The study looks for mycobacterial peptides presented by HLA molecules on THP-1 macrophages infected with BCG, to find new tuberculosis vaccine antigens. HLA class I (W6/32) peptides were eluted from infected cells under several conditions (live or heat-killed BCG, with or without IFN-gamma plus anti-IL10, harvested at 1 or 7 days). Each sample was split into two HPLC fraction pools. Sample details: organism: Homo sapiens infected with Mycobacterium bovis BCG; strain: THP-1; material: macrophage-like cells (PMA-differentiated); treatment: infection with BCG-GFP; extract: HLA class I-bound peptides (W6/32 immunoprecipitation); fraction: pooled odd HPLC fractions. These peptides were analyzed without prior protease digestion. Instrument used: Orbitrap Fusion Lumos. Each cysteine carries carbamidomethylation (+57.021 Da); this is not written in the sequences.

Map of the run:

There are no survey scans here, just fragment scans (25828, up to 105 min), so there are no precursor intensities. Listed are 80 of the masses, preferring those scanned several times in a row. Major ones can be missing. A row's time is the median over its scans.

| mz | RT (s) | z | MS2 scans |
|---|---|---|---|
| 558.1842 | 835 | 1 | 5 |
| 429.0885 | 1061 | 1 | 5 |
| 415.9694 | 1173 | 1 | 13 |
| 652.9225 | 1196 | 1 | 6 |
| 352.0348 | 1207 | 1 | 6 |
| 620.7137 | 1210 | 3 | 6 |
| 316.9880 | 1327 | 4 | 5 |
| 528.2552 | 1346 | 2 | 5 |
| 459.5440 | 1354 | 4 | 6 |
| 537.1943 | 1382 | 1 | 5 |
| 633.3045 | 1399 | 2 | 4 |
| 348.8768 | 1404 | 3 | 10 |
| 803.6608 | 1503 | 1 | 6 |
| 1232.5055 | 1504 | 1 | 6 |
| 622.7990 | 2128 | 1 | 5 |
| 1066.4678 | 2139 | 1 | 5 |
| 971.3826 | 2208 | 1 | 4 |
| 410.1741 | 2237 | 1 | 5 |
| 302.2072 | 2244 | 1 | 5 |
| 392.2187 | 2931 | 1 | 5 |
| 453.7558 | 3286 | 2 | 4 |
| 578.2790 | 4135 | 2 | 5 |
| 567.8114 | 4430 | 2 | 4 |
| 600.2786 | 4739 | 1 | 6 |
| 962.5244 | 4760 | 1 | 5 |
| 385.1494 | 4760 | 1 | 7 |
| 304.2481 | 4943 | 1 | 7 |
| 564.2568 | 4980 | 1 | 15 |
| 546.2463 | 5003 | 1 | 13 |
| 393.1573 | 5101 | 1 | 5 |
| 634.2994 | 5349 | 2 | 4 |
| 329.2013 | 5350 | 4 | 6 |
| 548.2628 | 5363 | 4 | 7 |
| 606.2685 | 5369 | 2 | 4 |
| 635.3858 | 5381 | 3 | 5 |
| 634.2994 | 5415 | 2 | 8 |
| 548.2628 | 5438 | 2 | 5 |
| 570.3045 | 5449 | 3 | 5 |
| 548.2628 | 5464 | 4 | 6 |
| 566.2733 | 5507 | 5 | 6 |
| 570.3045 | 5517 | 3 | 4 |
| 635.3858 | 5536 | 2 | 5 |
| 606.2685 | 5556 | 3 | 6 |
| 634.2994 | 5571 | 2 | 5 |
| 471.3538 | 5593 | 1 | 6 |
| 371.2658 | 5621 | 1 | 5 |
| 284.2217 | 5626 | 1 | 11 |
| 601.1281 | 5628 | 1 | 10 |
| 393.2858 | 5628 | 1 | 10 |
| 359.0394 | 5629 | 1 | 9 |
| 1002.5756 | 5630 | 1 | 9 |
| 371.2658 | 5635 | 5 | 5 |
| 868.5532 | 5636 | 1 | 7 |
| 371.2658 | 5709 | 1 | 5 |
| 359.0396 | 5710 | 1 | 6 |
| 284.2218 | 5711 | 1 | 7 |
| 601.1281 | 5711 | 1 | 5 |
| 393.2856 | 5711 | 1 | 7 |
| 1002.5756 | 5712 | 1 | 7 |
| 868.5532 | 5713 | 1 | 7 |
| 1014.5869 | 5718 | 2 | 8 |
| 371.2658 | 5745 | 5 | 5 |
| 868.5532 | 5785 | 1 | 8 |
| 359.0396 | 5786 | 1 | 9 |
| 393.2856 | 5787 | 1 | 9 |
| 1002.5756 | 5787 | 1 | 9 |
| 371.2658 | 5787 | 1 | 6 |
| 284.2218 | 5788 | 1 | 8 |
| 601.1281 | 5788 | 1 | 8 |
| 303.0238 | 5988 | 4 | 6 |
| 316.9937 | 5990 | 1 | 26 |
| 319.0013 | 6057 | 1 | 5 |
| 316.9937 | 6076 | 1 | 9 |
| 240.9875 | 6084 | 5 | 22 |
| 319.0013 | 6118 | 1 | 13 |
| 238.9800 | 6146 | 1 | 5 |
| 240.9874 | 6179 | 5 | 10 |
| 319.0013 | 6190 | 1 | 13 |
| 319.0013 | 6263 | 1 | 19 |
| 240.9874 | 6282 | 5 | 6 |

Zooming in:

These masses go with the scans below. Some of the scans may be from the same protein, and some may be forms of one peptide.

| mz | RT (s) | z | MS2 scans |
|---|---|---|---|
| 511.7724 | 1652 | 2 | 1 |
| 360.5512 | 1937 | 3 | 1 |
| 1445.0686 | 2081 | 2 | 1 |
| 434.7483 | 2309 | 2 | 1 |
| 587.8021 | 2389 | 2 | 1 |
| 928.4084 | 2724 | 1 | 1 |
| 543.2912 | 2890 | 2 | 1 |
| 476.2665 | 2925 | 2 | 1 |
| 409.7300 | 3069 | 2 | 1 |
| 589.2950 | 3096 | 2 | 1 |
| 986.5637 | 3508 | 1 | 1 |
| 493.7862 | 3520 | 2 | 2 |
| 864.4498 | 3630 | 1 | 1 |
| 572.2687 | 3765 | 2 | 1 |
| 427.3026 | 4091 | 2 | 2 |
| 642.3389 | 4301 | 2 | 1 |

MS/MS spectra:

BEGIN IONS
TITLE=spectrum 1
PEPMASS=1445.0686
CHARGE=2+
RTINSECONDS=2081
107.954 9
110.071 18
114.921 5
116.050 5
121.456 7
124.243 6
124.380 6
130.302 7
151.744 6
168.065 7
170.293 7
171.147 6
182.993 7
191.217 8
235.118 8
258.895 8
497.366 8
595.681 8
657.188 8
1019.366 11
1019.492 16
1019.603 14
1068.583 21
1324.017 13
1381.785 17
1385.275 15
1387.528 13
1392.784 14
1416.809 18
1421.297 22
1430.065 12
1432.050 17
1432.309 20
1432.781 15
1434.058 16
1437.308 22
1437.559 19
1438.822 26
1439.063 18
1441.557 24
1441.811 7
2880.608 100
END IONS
Plausible peptides: unassigned

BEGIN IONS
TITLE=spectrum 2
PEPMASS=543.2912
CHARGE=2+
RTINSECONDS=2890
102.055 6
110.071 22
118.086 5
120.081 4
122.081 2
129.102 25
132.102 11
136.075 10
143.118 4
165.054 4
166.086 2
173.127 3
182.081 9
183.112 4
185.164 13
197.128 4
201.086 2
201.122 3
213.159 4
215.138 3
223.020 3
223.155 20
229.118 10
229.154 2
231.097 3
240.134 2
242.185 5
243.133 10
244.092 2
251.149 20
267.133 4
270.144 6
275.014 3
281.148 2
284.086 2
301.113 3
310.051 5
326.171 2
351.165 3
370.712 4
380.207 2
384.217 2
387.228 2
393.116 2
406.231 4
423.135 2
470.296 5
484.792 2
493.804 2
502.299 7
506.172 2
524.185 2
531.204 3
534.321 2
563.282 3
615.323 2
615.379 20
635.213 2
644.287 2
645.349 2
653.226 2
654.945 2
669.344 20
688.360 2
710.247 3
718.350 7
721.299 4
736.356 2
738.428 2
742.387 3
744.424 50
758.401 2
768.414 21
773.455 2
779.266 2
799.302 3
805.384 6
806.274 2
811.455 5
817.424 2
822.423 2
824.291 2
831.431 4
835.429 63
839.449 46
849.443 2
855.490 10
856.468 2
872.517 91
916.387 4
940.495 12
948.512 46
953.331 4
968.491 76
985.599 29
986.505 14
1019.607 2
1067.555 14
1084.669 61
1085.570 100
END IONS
Plausible peptides:
* HLFRDVAEV: 99%
Source protein: Adenine DNA glycosylase (MUTYH, Q9UIF7, Homo sapiens)
Explained peaks: 102.06 -> E immonium, 110.07 -> H immonium, 118.09 -> y1, 120.08 -> F immonium, 223.16 -> a2, 229.12 -> y2-H2O, 251.15 -> b2, 326.17 -> b5-H2O^2, 380.21 -> b3-H2O, 669.34 -> b5, 688.36 -> y6, 768.41 -> b6, 811.46 -> a7, 817.42 -> y7-H2O, 822.42 -> b7-NH3, 835.43 -> y7, 839.45 -> b7, 940.50 -> a8, 948.51 -> y8, 968.49 -> b8, 1085.57 -> parent
Apparently also in the isolation window: VLKEIVERV [z=2] - 213.16 -> b2, 470.30 -> b4, 502.30 -> y4, 615.38 -> y5, 744.42 -> y6, 872.52 -> y7, 985.60 -> y8

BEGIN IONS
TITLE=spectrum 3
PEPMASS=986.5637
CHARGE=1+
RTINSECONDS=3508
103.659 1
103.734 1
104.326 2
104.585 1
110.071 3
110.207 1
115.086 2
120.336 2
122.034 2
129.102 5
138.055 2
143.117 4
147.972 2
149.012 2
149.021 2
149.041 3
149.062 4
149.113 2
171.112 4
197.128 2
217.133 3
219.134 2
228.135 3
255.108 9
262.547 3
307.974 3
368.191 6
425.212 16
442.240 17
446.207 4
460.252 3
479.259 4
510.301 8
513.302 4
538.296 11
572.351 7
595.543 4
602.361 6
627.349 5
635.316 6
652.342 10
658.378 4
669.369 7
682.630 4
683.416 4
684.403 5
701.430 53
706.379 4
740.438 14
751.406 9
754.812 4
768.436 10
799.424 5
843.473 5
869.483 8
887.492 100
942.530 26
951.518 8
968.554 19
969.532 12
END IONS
Plausible peptides:
* GLDRLNVTV: 99%
Source protein: Hexokinase-1 (HK1, P19367, Homo sapiens)
Explained peaks: 143.12 -> a2, 171.11 -> b2, 219.13 -> y2, 228.14 -> internal LN, 425.21 -> b4-NH3, 442.24 -> b4, 538.30 -> b5-NH3, 652.34 -> b6-NH3, 669.37 -> b6, 683.42 -> y6-H2O, 684.40 -> y6-NH3, 701.43 -> y6, 740.44 -> a7, 751.41 -> b7-NH3, 768.44 -> b7, 799.42 -> y7-NH3, 869.48 -> b8, 968.55 -> parent-H2O, 969.53 -> parent-NH3

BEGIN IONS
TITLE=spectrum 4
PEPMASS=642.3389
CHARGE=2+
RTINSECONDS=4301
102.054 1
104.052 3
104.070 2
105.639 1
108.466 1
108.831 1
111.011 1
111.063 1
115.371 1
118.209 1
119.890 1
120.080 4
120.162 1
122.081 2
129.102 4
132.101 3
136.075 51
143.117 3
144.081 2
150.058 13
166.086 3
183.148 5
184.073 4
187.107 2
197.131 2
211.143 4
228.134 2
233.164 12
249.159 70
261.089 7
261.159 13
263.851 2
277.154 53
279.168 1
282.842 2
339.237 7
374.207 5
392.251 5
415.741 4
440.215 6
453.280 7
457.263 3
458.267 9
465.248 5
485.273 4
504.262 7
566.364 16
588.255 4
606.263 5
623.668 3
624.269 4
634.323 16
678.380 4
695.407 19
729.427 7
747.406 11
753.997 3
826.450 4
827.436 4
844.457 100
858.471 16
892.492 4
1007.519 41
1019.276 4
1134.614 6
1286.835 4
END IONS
Plausible peptides:
* YLYPIKNLEM: 99%
Source protein: Alpha-N-acetylgalactosaminidase (NAGA, P17050, Homo sapiens)
Explained peaks: 102.05 -> E immonium, 104.05 -> M immonium, 136.08 -> Y immonium, 150.06 -> y1, 183.15 -> internal PI-CO, 211.14 -> internal PI, 228.13 -> internal NL, 249.16 -> a2, 261.09 -> y2-H2O, 277.15 -> b2, 339.24 -> internal PIK, 374.21 -> y6^2, 440.22 -> b3, 453.28 -> internal PIKN, 485.27 -> internal KNLE, 504.26 -> y8^2, 566.36 -> internal PIKNL, 634.32 -> y5, 695.41 -> internal PIKNLE, 747.41 -> y6, 826.45 -> y7-H2O, 827.44 -> y7-NH3, 844.46 -> y7, 892.49 -> b7, 1007.52 -> y8, 1134.61 -> b9

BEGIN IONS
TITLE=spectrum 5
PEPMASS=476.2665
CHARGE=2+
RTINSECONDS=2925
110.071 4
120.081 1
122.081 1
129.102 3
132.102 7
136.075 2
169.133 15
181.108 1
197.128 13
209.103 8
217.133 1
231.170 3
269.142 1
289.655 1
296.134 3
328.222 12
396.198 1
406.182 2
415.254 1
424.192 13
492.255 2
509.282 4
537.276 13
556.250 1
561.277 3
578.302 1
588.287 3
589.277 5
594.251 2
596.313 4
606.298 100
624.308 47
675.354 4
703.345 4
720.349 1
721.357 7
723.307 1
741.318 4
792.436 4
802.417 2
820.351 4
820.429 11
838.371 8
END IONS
Plausible peptides:
* HASQLSPVL: 99%
Source protein: Zinc finger CCCH domain-containing protein 3 (ZC3H3, Q8IXZ2, Homo sapiens)
Explained peaks: 110.07 -> H immonium, 132.10 -> y1, 169.13 -> internal PV-CO, 181.11 -> a2, 197.13 -> internal PV, 209.10 -> b2, 231.17 -> y2, 269.14 -> b5^2, 296.13 -> b3, 328.22 -> y3, 396.20 -> a4, 406.18 -> b4-H2O, 415.25 -> y4, 424.19 -> b4, 509.28 -> a5, 537.28 -> b5, 596.31 -> a6, 606.30 -> b6-H2O, 624.31 -> b6, 703.35 -> b7-H2O, 721.36 -> b7, 792.44 -> a8, 802.42 -> b8-H2O, 820.43 -> b8

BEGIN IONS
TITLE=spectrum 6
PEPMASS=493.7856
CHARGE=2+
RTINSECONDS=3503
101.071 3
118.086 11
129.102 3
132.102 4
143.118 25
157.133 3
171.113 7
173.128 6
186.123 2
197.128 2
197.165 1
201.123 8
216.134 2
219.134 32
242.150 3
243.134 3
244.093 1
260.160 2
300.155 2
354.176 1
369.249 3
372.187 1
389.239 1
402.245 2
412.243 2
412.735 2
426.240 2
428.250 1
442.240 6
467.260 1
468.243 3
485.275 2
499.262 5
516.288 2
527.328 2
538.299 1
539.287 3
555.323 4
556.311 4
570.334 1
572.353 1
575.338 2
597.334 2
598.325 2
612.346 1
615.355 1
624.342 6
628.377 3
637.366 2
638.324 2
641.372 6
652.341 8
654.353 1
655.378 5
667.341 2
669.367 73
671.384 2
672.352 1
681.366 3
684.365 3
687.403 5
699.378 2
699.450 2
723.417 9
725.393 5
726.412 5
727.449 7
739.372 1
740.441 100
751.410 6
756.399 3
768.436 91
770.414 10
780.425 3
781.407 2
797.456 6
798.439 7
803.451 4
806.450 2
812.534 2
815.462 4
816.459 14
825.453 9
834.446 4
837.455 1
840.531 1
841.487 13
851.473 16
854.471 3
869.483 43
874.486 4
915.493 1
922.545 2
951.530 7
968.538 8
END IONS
Same neutral mass as scan 3, in a different charge state and at about the same time. The peaks in common include scan 3's b2, b4, b6, b7, b8 and y2.
Plausible peptides:
* GLDRLNVTV: 99%
Source protein: Hexokinase-1 (HK1, P19367, Homo sapiens)
Explained peaks: 118.09 -> y1, 143.12 -> a2, 171.11 -> b2, 201.12 -> y2-H2O, 219.13 -> y2, 426.24 -> b8-H2O^2, 428.25 -> internal LNVT, 442.24 -> b4, 485.28 -> parent-NH3^2, 499.26 -> internal DRLN, 527.33 -> a5, 538.30 -> b5-NH3, 555.32 -> b5, 641.37 -> a6, 652.34 -> b6-NH3, 669.37 -> b6, 740.44 -> a7, 751.41 -> b7-NH3, 768.44 -> b7, 798.44 -> y7-H2O, 816.46 -> y7, 841.49 -> a8, 851.47 -> b8-H2O, 869.48 -> b8
Apparently also in the isolation window: IADLVSKEL [z=2] - 132.10 -> y1, 300.16 -> b3, 389.24 -> y3, 575.34 -> y5, 803.45 -> y7, 874.49 -> y8

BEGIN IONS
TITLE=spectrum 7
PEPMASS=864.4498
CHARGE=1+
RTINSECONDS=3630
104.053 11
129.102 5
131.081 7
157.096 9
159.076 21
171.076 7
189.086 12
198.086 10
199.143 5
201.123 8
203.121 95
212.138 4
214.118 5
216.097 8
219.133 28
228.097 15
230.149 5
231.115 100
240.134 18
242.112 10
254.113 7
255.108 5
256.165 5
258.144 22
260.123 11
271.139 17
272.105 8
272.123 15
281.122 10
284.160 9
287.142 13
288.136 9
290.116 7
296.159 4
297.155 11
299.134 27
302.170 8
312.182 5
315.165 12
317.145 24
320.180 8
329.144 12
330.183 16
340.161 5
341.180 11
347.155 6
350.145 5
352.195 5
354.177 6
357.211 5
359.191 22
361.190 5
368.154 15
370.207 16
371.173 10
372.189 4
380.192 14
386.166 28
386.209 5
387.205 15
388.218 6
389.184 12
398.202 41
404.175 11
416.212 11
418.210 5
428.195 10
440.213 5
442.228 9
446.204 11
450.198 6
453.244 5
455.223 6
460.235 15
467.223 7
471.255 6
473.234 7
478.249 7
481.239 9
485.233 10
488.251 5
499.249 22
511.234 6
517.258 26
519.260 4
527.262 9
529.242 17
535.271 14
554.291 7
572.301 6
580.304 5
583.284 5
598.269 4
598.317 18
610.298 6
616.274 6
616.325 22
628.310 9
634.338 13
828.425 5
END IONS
Plausible peptides:
* MVVGTGTSL: 99%
Source protein: Dolichyl-diphosphooligosaccharide--protein glycosyltransferase subunit KCP2 (KRTCAP2, Q8N6L1, Homo sapiens)
Explained peaks: 104.05 -> M immonium, 198.09 -> internal GTG-H2O, 201.12 -> y2-H2O, 203.12 -> a2, 216.10 -> internal GTG, 219.13 -> y2, 231.12 -> b2, 240.13 -> internal VGT-H2O, 242.11 -> internal TGT-H2O, 256.17 -> internal VVG, 258.14 -> internal VGT, 260.12 -> internal TGT, 302.17 -> y3-H2O, 315.17 -> internal VGTG, 317.15 -> internal GTGT, 320.18 -> y3, 330.18 -> b3, 347.16 -> internal TGTS, 357.21 -> internal VVGT, 359.19 -> y4-H2O, 387.21 -> b4, 460.24 -> y5-H2O, 478.25 -> y5, 488.25 -> b5, 517.26 -> y6-H2O, 527.26 -> b6-H2O, 535.27 -> y6, 616.33 -> y7-H2O, 628.31 -> b7-H2O, 634.34 -> y7

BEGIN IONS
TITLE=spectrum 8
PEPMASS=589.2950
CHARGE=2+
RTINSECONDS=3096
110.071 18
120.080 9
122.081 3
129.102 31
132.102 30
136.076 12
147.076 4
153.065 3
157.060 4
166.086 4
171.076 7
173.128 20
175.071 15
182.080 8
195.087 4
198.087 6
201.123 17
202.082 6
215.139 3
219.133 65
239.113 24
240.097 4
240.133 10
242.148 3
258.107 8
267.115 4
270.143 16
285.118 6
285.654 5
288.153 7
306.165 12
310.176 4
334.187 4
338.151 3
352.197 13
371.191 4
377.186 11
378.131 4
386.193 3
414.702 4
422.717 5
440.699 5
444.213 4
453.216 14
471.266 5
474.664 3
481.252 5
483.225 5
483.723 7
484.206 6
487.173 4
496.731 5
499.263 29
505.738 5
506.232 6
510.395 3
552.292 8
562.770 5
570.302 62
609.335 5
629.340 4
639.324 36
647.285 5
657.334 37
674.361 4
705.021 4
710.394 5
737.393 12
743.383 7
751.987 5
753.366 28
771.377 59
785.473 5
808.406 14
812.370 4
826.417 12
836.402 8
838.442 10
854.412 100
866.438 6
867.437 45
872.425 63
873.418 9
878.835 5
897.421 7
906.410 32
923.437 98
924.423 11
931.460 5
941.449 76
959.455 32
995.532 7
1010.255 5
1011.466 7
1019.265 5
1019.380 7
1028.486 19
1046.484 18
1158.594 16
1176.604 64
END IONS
Plausible peptides:
* HTIFASNTSSL: 99%
Source protein: Hydroxyacyl-coenzyme A dehydrogenase, mitochondrial (HADH, Q16836, Homo sapiens)
Explained peaks: 110.07 -> H immonium, 120.08 -> F immonium, 132.10 -> y1, 147.08 -> internal SS-CO, 157.06 -> internal SS-H2O, 175.07 -> internal SS, 201.12 -> y2-H2O, 202.08 -> internal SN, 215.14 -> internal TI, 219.13 -> y2, 239.11 -> b2, 285.65 -> b5^2, 288.15 -> y3-H2O, 306.17 -> y3, 334.19 -> b3-H2O, 352.20 -> b3, 377.19 -> b7-H2O^2, 386.19 -> b7^2, 481.25 -> b4-H2O, 499.26 -> b4, 552.29 -> b5-H2O, 570.30 -> b5, 629.34 -> a6, 639.32 -> b6-H2O, 657.33 -> b6, 743.38 -> a7, 753.37 -> b7-H2O, 771.38 -> b7, 854.41 -> b8-H2O, 872.43 -> b8, 931.46 -> a9, 941.45 -> b9-H2O, 959.46 -> b9, 1028.49 -> b10-H2O, 1046.48 -> b10

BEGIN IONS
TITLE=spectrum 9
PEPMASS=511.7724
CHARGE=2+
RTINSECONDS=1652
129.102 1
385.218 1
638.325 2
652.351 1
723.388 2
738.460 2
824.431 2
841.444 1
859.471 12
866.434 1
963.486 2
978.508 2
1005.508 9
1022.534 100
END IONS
Plausible peptides:
* RLDRQATY: 90%
Source protein: Latent-transforming growth factor beta-binding protein 4 (LTBP4, Q8N2S1, Homo sapiens)
Explained peaks: 385.22 -> b3, 638.33 -> y5, 652.35 -> b5-NH3, 723.39 -> b6-NH3, 824.43 -> b7-NH3, 866.43 -> y7, 1022.53 -> parent

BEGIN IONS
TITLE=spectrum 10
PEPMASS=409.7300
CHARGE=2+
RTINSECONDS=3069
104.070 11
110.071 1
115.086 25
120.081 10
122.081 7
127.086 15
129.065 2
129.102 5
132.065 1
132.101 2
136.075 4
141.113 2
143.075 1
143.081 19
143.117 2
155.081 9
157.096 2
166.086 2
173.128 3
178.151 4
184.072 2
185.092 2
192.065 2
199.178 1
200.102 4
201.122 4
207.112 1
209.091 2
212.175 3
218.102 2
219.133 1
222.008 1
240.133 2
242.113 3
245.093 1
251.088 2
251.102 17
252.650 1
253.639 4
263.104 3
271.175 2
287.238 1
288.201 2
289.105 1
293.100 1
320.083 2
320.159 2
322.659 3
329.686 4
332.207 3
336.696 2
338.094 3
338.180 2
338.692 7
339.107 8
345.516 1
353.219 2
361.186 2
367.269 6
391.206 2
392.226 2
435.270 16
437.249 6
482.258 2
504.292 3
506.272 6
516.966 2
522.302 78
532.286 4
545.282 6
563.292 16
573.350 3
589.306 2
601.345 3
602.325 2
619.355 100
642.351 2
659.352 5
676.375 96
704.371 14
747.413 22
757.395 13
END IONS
Plausible peptides:
* AAGPSFRL: 98%
Source protein: Telomere length regulation protein TEL2 homolog (TELO2, Q9Y4R8, Homo sapiens)
Explained peaks: 115.09 -> a2, 120.08 -> F immonium, 127.09 -> internal GP-CO, 129.07 -> internal AG, 132.10 -> y1, 143.08 -> b2, 155.08 -> internal GP, 157.10 -> internal PS-CO, 185.09 -> internal PS, 200.10 -> b3, 242.11 -> internal GPS, 252.65 -> y4-H2O^2, 271.18 -> y2-NH3, 288.20 -> y2, 329.69 -> y6-H2O^2, 338.69 -> y6^2, 391.21 -> internal SFR, 435.27 -> y3, 504.29 -> y4-H2O, 522.30 -> y4, 601.35 -> y5-H2O, 602.33 -> y5-NH3, 619.36 -> y5, 659.35 -> y6-NH3, 676.38 -> y6, 747.41 -> y7

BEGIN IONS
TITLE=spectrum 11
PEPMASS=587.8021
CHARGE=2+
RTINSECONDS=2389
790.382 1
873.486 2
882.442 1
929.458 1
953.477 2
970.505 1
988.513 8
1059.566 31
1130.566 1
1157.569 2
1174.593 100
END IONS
Plausible peptides:
* DIRQERTAW: 90%
Source protein: E3 ubiquitin-protein ligase TRIM22 (TRIM22, Q8IYM9, Homo sapiens)
Explained peaks: 790.38 -> y6, 882.44 -> b7-NH3, 929.46 -> y7-NH3, 953.48 -> b8-NH3, 970.51 -> b8, 1059.57 -> y8, 1174.59 -> parent

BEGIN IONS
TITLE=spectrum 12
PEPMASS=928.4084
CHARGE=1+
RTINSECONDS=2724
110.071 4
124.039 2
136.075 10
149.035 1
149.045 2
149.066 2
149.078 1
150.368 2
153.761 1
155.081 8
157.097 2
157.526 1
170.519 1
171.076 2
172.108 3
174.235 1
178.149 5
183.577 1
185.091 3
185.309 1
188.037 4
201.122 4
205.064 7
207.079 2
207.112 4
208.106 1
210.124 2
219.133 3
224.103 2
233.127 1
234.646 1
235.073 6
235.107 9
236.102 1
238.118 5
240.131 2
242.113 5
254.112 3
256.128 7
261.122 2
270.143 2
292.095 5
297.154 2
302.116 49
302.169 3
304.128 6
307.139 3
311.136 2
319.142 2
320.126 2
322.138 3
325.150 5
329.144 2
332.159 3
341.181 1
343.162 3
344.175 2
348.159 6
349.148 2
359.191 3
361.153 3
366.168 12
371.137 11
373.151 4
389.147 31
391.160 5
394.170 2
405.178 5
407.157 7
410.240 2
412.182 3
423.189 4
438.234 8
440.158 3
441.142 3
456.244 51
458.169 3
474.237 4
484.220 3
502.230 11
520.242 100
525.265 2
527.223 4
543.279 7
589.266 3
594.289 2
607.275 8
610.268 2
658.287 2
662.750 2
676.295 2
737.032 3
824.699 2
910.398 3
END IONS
Plausible peptides:
* YASSPGM(ox)SL: 99%
Source protein: RUN domain-containing protein 1 (RUNDC1, Q96C34, Homo sapiens)
Explained peaks: 136.08 -> Y immonium, 201.12 -> y2-H2O, 207.11 -> a2, 219.13 -> y2, 224.10 -> internal SPG-H2O, 235.11 -> b2, 242.11 -> internal SPG, 292.10 -> internal GM(ox)S, 302.12 -> internal PGM(ox), 302.17 -> y3-CH4SO, 322.14 -> b3, 329.14 -> internal SSPG, 343.16 -> internal ASSP, 348.16 -> y3-H2O, 359.19 -> y4-CH4SO, 366.17 -> y3, 389.15 -> internal SPGM(ox), 391.16 -> b4-H2O, 405.18 -> y4-H2O, 423.19 -> y4, 456.24 -> y5-CH4SO, 502.23 -> y5-H2O, 520.24 -> y5, 543.28 -> y6-CH4SO, 589.27 -> y6-H2O, 607.28 -> y6, 676.30 -> y7-H2O, 910.40 -> parent-H2O

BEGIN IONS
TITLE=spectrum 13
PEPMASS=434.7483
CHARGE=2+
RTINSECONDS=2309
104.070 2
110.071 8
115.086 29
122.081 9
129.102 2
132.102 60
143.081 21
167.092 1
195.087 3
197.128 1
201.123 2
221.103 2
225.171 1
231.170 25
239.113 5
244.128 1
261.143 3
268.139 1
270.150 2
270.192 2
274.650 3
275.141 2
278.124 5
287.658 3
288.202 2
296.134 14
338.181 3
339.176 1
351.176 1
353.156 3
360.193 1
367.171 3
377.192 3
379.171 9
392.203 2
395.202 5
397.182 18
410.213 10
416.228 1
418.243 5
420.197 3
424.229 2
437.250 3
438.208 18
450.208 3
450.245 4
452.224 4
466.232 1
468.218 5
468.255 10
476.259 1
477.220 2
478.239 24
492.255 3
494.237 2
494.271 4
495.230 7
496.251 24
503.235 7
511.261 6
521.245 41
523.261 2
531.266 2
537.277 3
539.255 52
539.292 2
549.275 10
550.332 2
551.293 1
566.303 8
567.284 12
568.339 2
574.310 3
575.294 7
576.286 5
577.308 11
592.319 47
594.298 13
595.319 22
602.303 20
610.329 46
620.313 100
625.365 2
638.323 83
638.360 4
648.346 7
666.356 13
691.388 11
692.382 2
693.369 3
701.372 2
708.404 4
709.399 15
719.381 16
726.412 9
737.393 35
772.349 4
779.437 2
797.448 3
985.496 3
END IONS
Plausible peptides:
* AATGHTVVL: 99%
Source protein: Hydroxyacyl-coenzyme A dehydrogenase, mitochondrial (HADH, Q16836, Homo sapiens)
Explained peaks: 110.07 -> H immonium, 115.09 -> a2, 132.10 -> y1, 143.08 -> b2, 167.09 -> internal GH-CO, 195.09 -> internal GH, 201.12 -> internal TV, 221.10 -> internal HT-H2O, 231.17 -> y2, 239.11 -> internal HT, 244.13 -> b3, 278.12 -> internal TGH-H2O, 296.13 -> internal TGH, 338.18 -> internal HTV, 360.19 -> b8-H2O^2, 367.17 -> internal ATGH, 395.20 -> internal GHTV, 397.18 -> internal TGHT, 410.21 -> a5, 420.20 -> b5-H2O, 437.25 -> internal HTVV, 438.21 -> b5, 511.26 -> a6, 521.25 -> b6-H2O, 539.26 -> b6, 550.33 -> y5-H2O, 568.34 -> y5, 610.33 -> a7, 620.31 -> b7-H2O, 625.37 -> y6, 638.32 -> b7, 708.40 -> y7-H2O, 709.40 -> a8, 719.38 -> b8-H2O, 726.41 -> y7, 737.39 -> b8, 779.44 -> y8-H2O, 797.45 -> y8

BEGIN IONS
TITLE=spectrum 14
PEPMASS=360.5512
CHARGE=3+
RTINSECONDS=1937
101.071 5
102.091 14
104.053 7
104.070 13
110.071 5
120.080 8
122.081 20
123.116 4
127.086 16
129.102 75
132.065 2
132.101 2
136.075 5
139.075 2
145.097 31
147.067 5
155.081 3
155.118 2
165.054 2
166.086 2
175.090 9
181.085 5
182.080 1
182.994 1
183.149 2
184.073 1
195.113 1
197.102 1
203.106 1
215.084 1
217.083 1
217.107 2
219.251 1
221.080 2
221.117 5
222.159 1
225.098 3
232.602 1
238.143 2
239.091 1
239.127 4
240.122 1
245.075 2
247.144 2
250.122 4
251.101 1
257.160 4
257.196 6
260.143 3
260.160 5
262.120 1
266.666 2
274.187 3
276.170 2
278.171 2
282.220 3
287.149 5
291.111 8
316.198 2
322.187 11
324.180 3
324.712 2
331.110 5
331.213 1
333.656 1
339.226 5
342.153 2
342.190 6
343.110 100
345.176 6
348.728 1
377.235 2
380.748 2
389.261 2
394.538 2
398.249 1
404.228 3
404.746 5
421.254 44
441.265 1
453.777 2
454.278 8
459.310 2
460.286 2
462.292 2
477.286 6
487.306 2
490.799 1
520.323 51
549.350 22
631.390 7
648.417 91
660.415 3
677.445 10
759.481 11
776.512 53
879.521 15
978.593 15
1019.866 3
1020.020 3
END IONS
Plausible peptides:
* TAMKKVFRV: 99%
Source protein: Adenine DNA glycosylase (MUTYH, Q9UIF7, Homo sapiens)
Explained peaks: 104.05 -> M immonium, 120.08 -> F immonium, 145.10 -> a2, 155.08 -> b2-H2O, 247.14 -> internal VF, 257.16 -> y2-NH3, 257.20 -> internal KK, 260.14 -> internal MK, 274.19 -> y2, 316.20 -> y5-NH3^2, 324.71 -> y5^2, 404.23 -> y3-NH3, 421.25 -> y3, 454.28 -> y7^2, 487.31 -> internal MKKV, 520.32 -> y4, 631.39 -> y5-NH3, 648.42 -> y5, 759.48 -> y6-NH3, 776.51 -> y6, 978.59 -> y8

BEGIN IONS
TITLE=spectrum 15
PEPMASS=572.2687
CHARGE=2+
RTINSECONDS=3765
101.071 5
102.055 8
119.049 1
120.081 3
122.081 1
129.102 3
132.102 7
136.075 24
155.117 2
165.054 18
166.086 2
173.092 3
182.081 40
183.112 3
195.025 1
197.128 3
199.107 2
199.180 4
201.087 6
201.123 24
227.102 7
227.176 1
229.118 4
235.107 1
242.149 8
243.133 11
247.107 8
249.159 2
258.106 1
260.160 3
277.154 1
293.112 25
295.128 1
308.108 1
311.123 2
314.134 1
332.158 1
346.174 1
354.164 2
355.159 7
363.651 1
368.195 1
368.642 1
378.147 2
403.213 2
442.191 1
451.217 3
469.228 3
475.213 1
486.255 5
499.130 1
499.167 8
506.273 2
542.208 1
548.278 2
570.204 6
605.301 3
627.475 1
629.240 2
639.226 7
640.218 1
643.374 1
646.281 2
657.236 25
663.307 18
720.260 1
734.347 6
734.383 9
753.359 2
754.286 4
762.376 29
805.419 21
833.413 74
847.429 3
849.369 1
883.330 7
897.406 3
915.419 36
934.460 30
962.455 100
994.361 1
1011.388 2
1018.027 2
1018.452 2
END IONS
Plausible peptides:
* DIYRDVAEY: 99%
Source protein: Solute carrier family 26 member 6 (SLC26A6, Q9BXS9, Homo sapiens)
Explained peaks: 102.06 -> E immonium, 136.08 -> Y immonium, 173.09 -> internal AE-CO, 182.08 -> y1, 201.09 -> internal AE, 201.12 -> a2, 229.12 -> b2, 249.16 -> internal IY-CO, 277.15 -> internal IY, 293.11 -> y2-H2O, 311.12 -> y2, 332.16 -> b5^2, 548.28 -> b4, 646.28 -> b5-NH3, 663.31 -> b5, 734.35 -> y6-H2O, 734.38 -> a6, 762.38 -> b6, 805.42 -> a7, 833.41 -> b7, 897.41 -> y7-H2O, 915.42 -> y7, 934.46 -> a8, 962.46 -> b8

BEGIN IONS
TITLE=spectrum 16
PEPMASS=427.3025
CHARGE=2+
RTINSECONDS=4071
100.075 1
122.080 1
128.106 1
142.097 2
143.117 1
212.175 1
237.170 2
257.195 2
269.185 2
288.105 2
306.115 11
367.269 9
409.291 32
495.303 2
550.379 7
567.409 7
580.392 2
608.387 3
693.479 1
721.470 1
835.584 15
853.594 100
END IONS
Plausible peptides: no reliable match

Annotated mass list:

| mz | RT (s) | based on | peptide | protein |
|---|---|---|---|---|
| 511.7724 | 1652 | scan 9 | RLDRQATY | LTBP4 |
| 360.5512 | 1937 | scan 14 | TAMKKVFRV | MUTYH |
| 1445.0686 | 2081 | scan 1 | unassigned | - |
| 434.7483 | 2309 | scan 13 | AATGHTVVL | HADH |
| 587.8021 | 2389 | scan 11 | DIRQERTAW | TRIM22 |
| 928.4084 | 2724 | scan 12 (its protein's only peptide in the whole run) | YASSPGM(ox)SL | RUNDC1 (rests on one peptide) |
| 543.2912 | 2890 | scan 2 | HLFRDVAEV | MUTYH |
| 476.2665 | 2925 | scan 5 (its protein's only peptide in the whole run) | HASQLSPVL | ZC3H3 (rests on one peptide) |
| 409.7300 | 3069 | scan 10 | AAGPSFRL | TELO2 |
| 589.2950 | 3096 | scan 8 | HTIFASNTSSL | HADH |
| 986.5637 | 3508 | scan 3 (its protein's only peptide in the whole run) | GLDRLNVTV | HK1 (rests on one peptide) |
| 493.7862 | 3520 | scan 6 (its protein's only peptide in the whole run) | GLDRLNVTV | HK1 (rests on one peptide) |
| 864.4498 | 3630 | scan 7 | MVVGTGTSL | KRTCAP2 |
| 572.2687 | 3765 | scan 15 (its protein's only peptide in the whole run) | DIYRDVAEY | SLC26A6 (rests on one peptide) |
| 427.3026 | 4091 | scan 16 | unassigned | - |
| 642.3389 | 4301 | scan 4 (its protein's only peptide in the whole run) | YLYPIKNLEM | NAGA (rests on one peptide) |

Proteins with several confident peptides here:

- Scans 2 and 14: 2 peptides of Adenine DNA glycosylase (MUTYH, Q9UIF7, Homo sapiens). These scans cover residues 82-90 and 485-493 of its 546 residues.
- Scans 8 and 13: 2 peptides of Hydroxyacyl-coenzyme A dehydrogenase, mitochondrial (HADH, Q16836, Homo sapiens). These scans cover residues 47-55 and 141-151 of its 314 residues.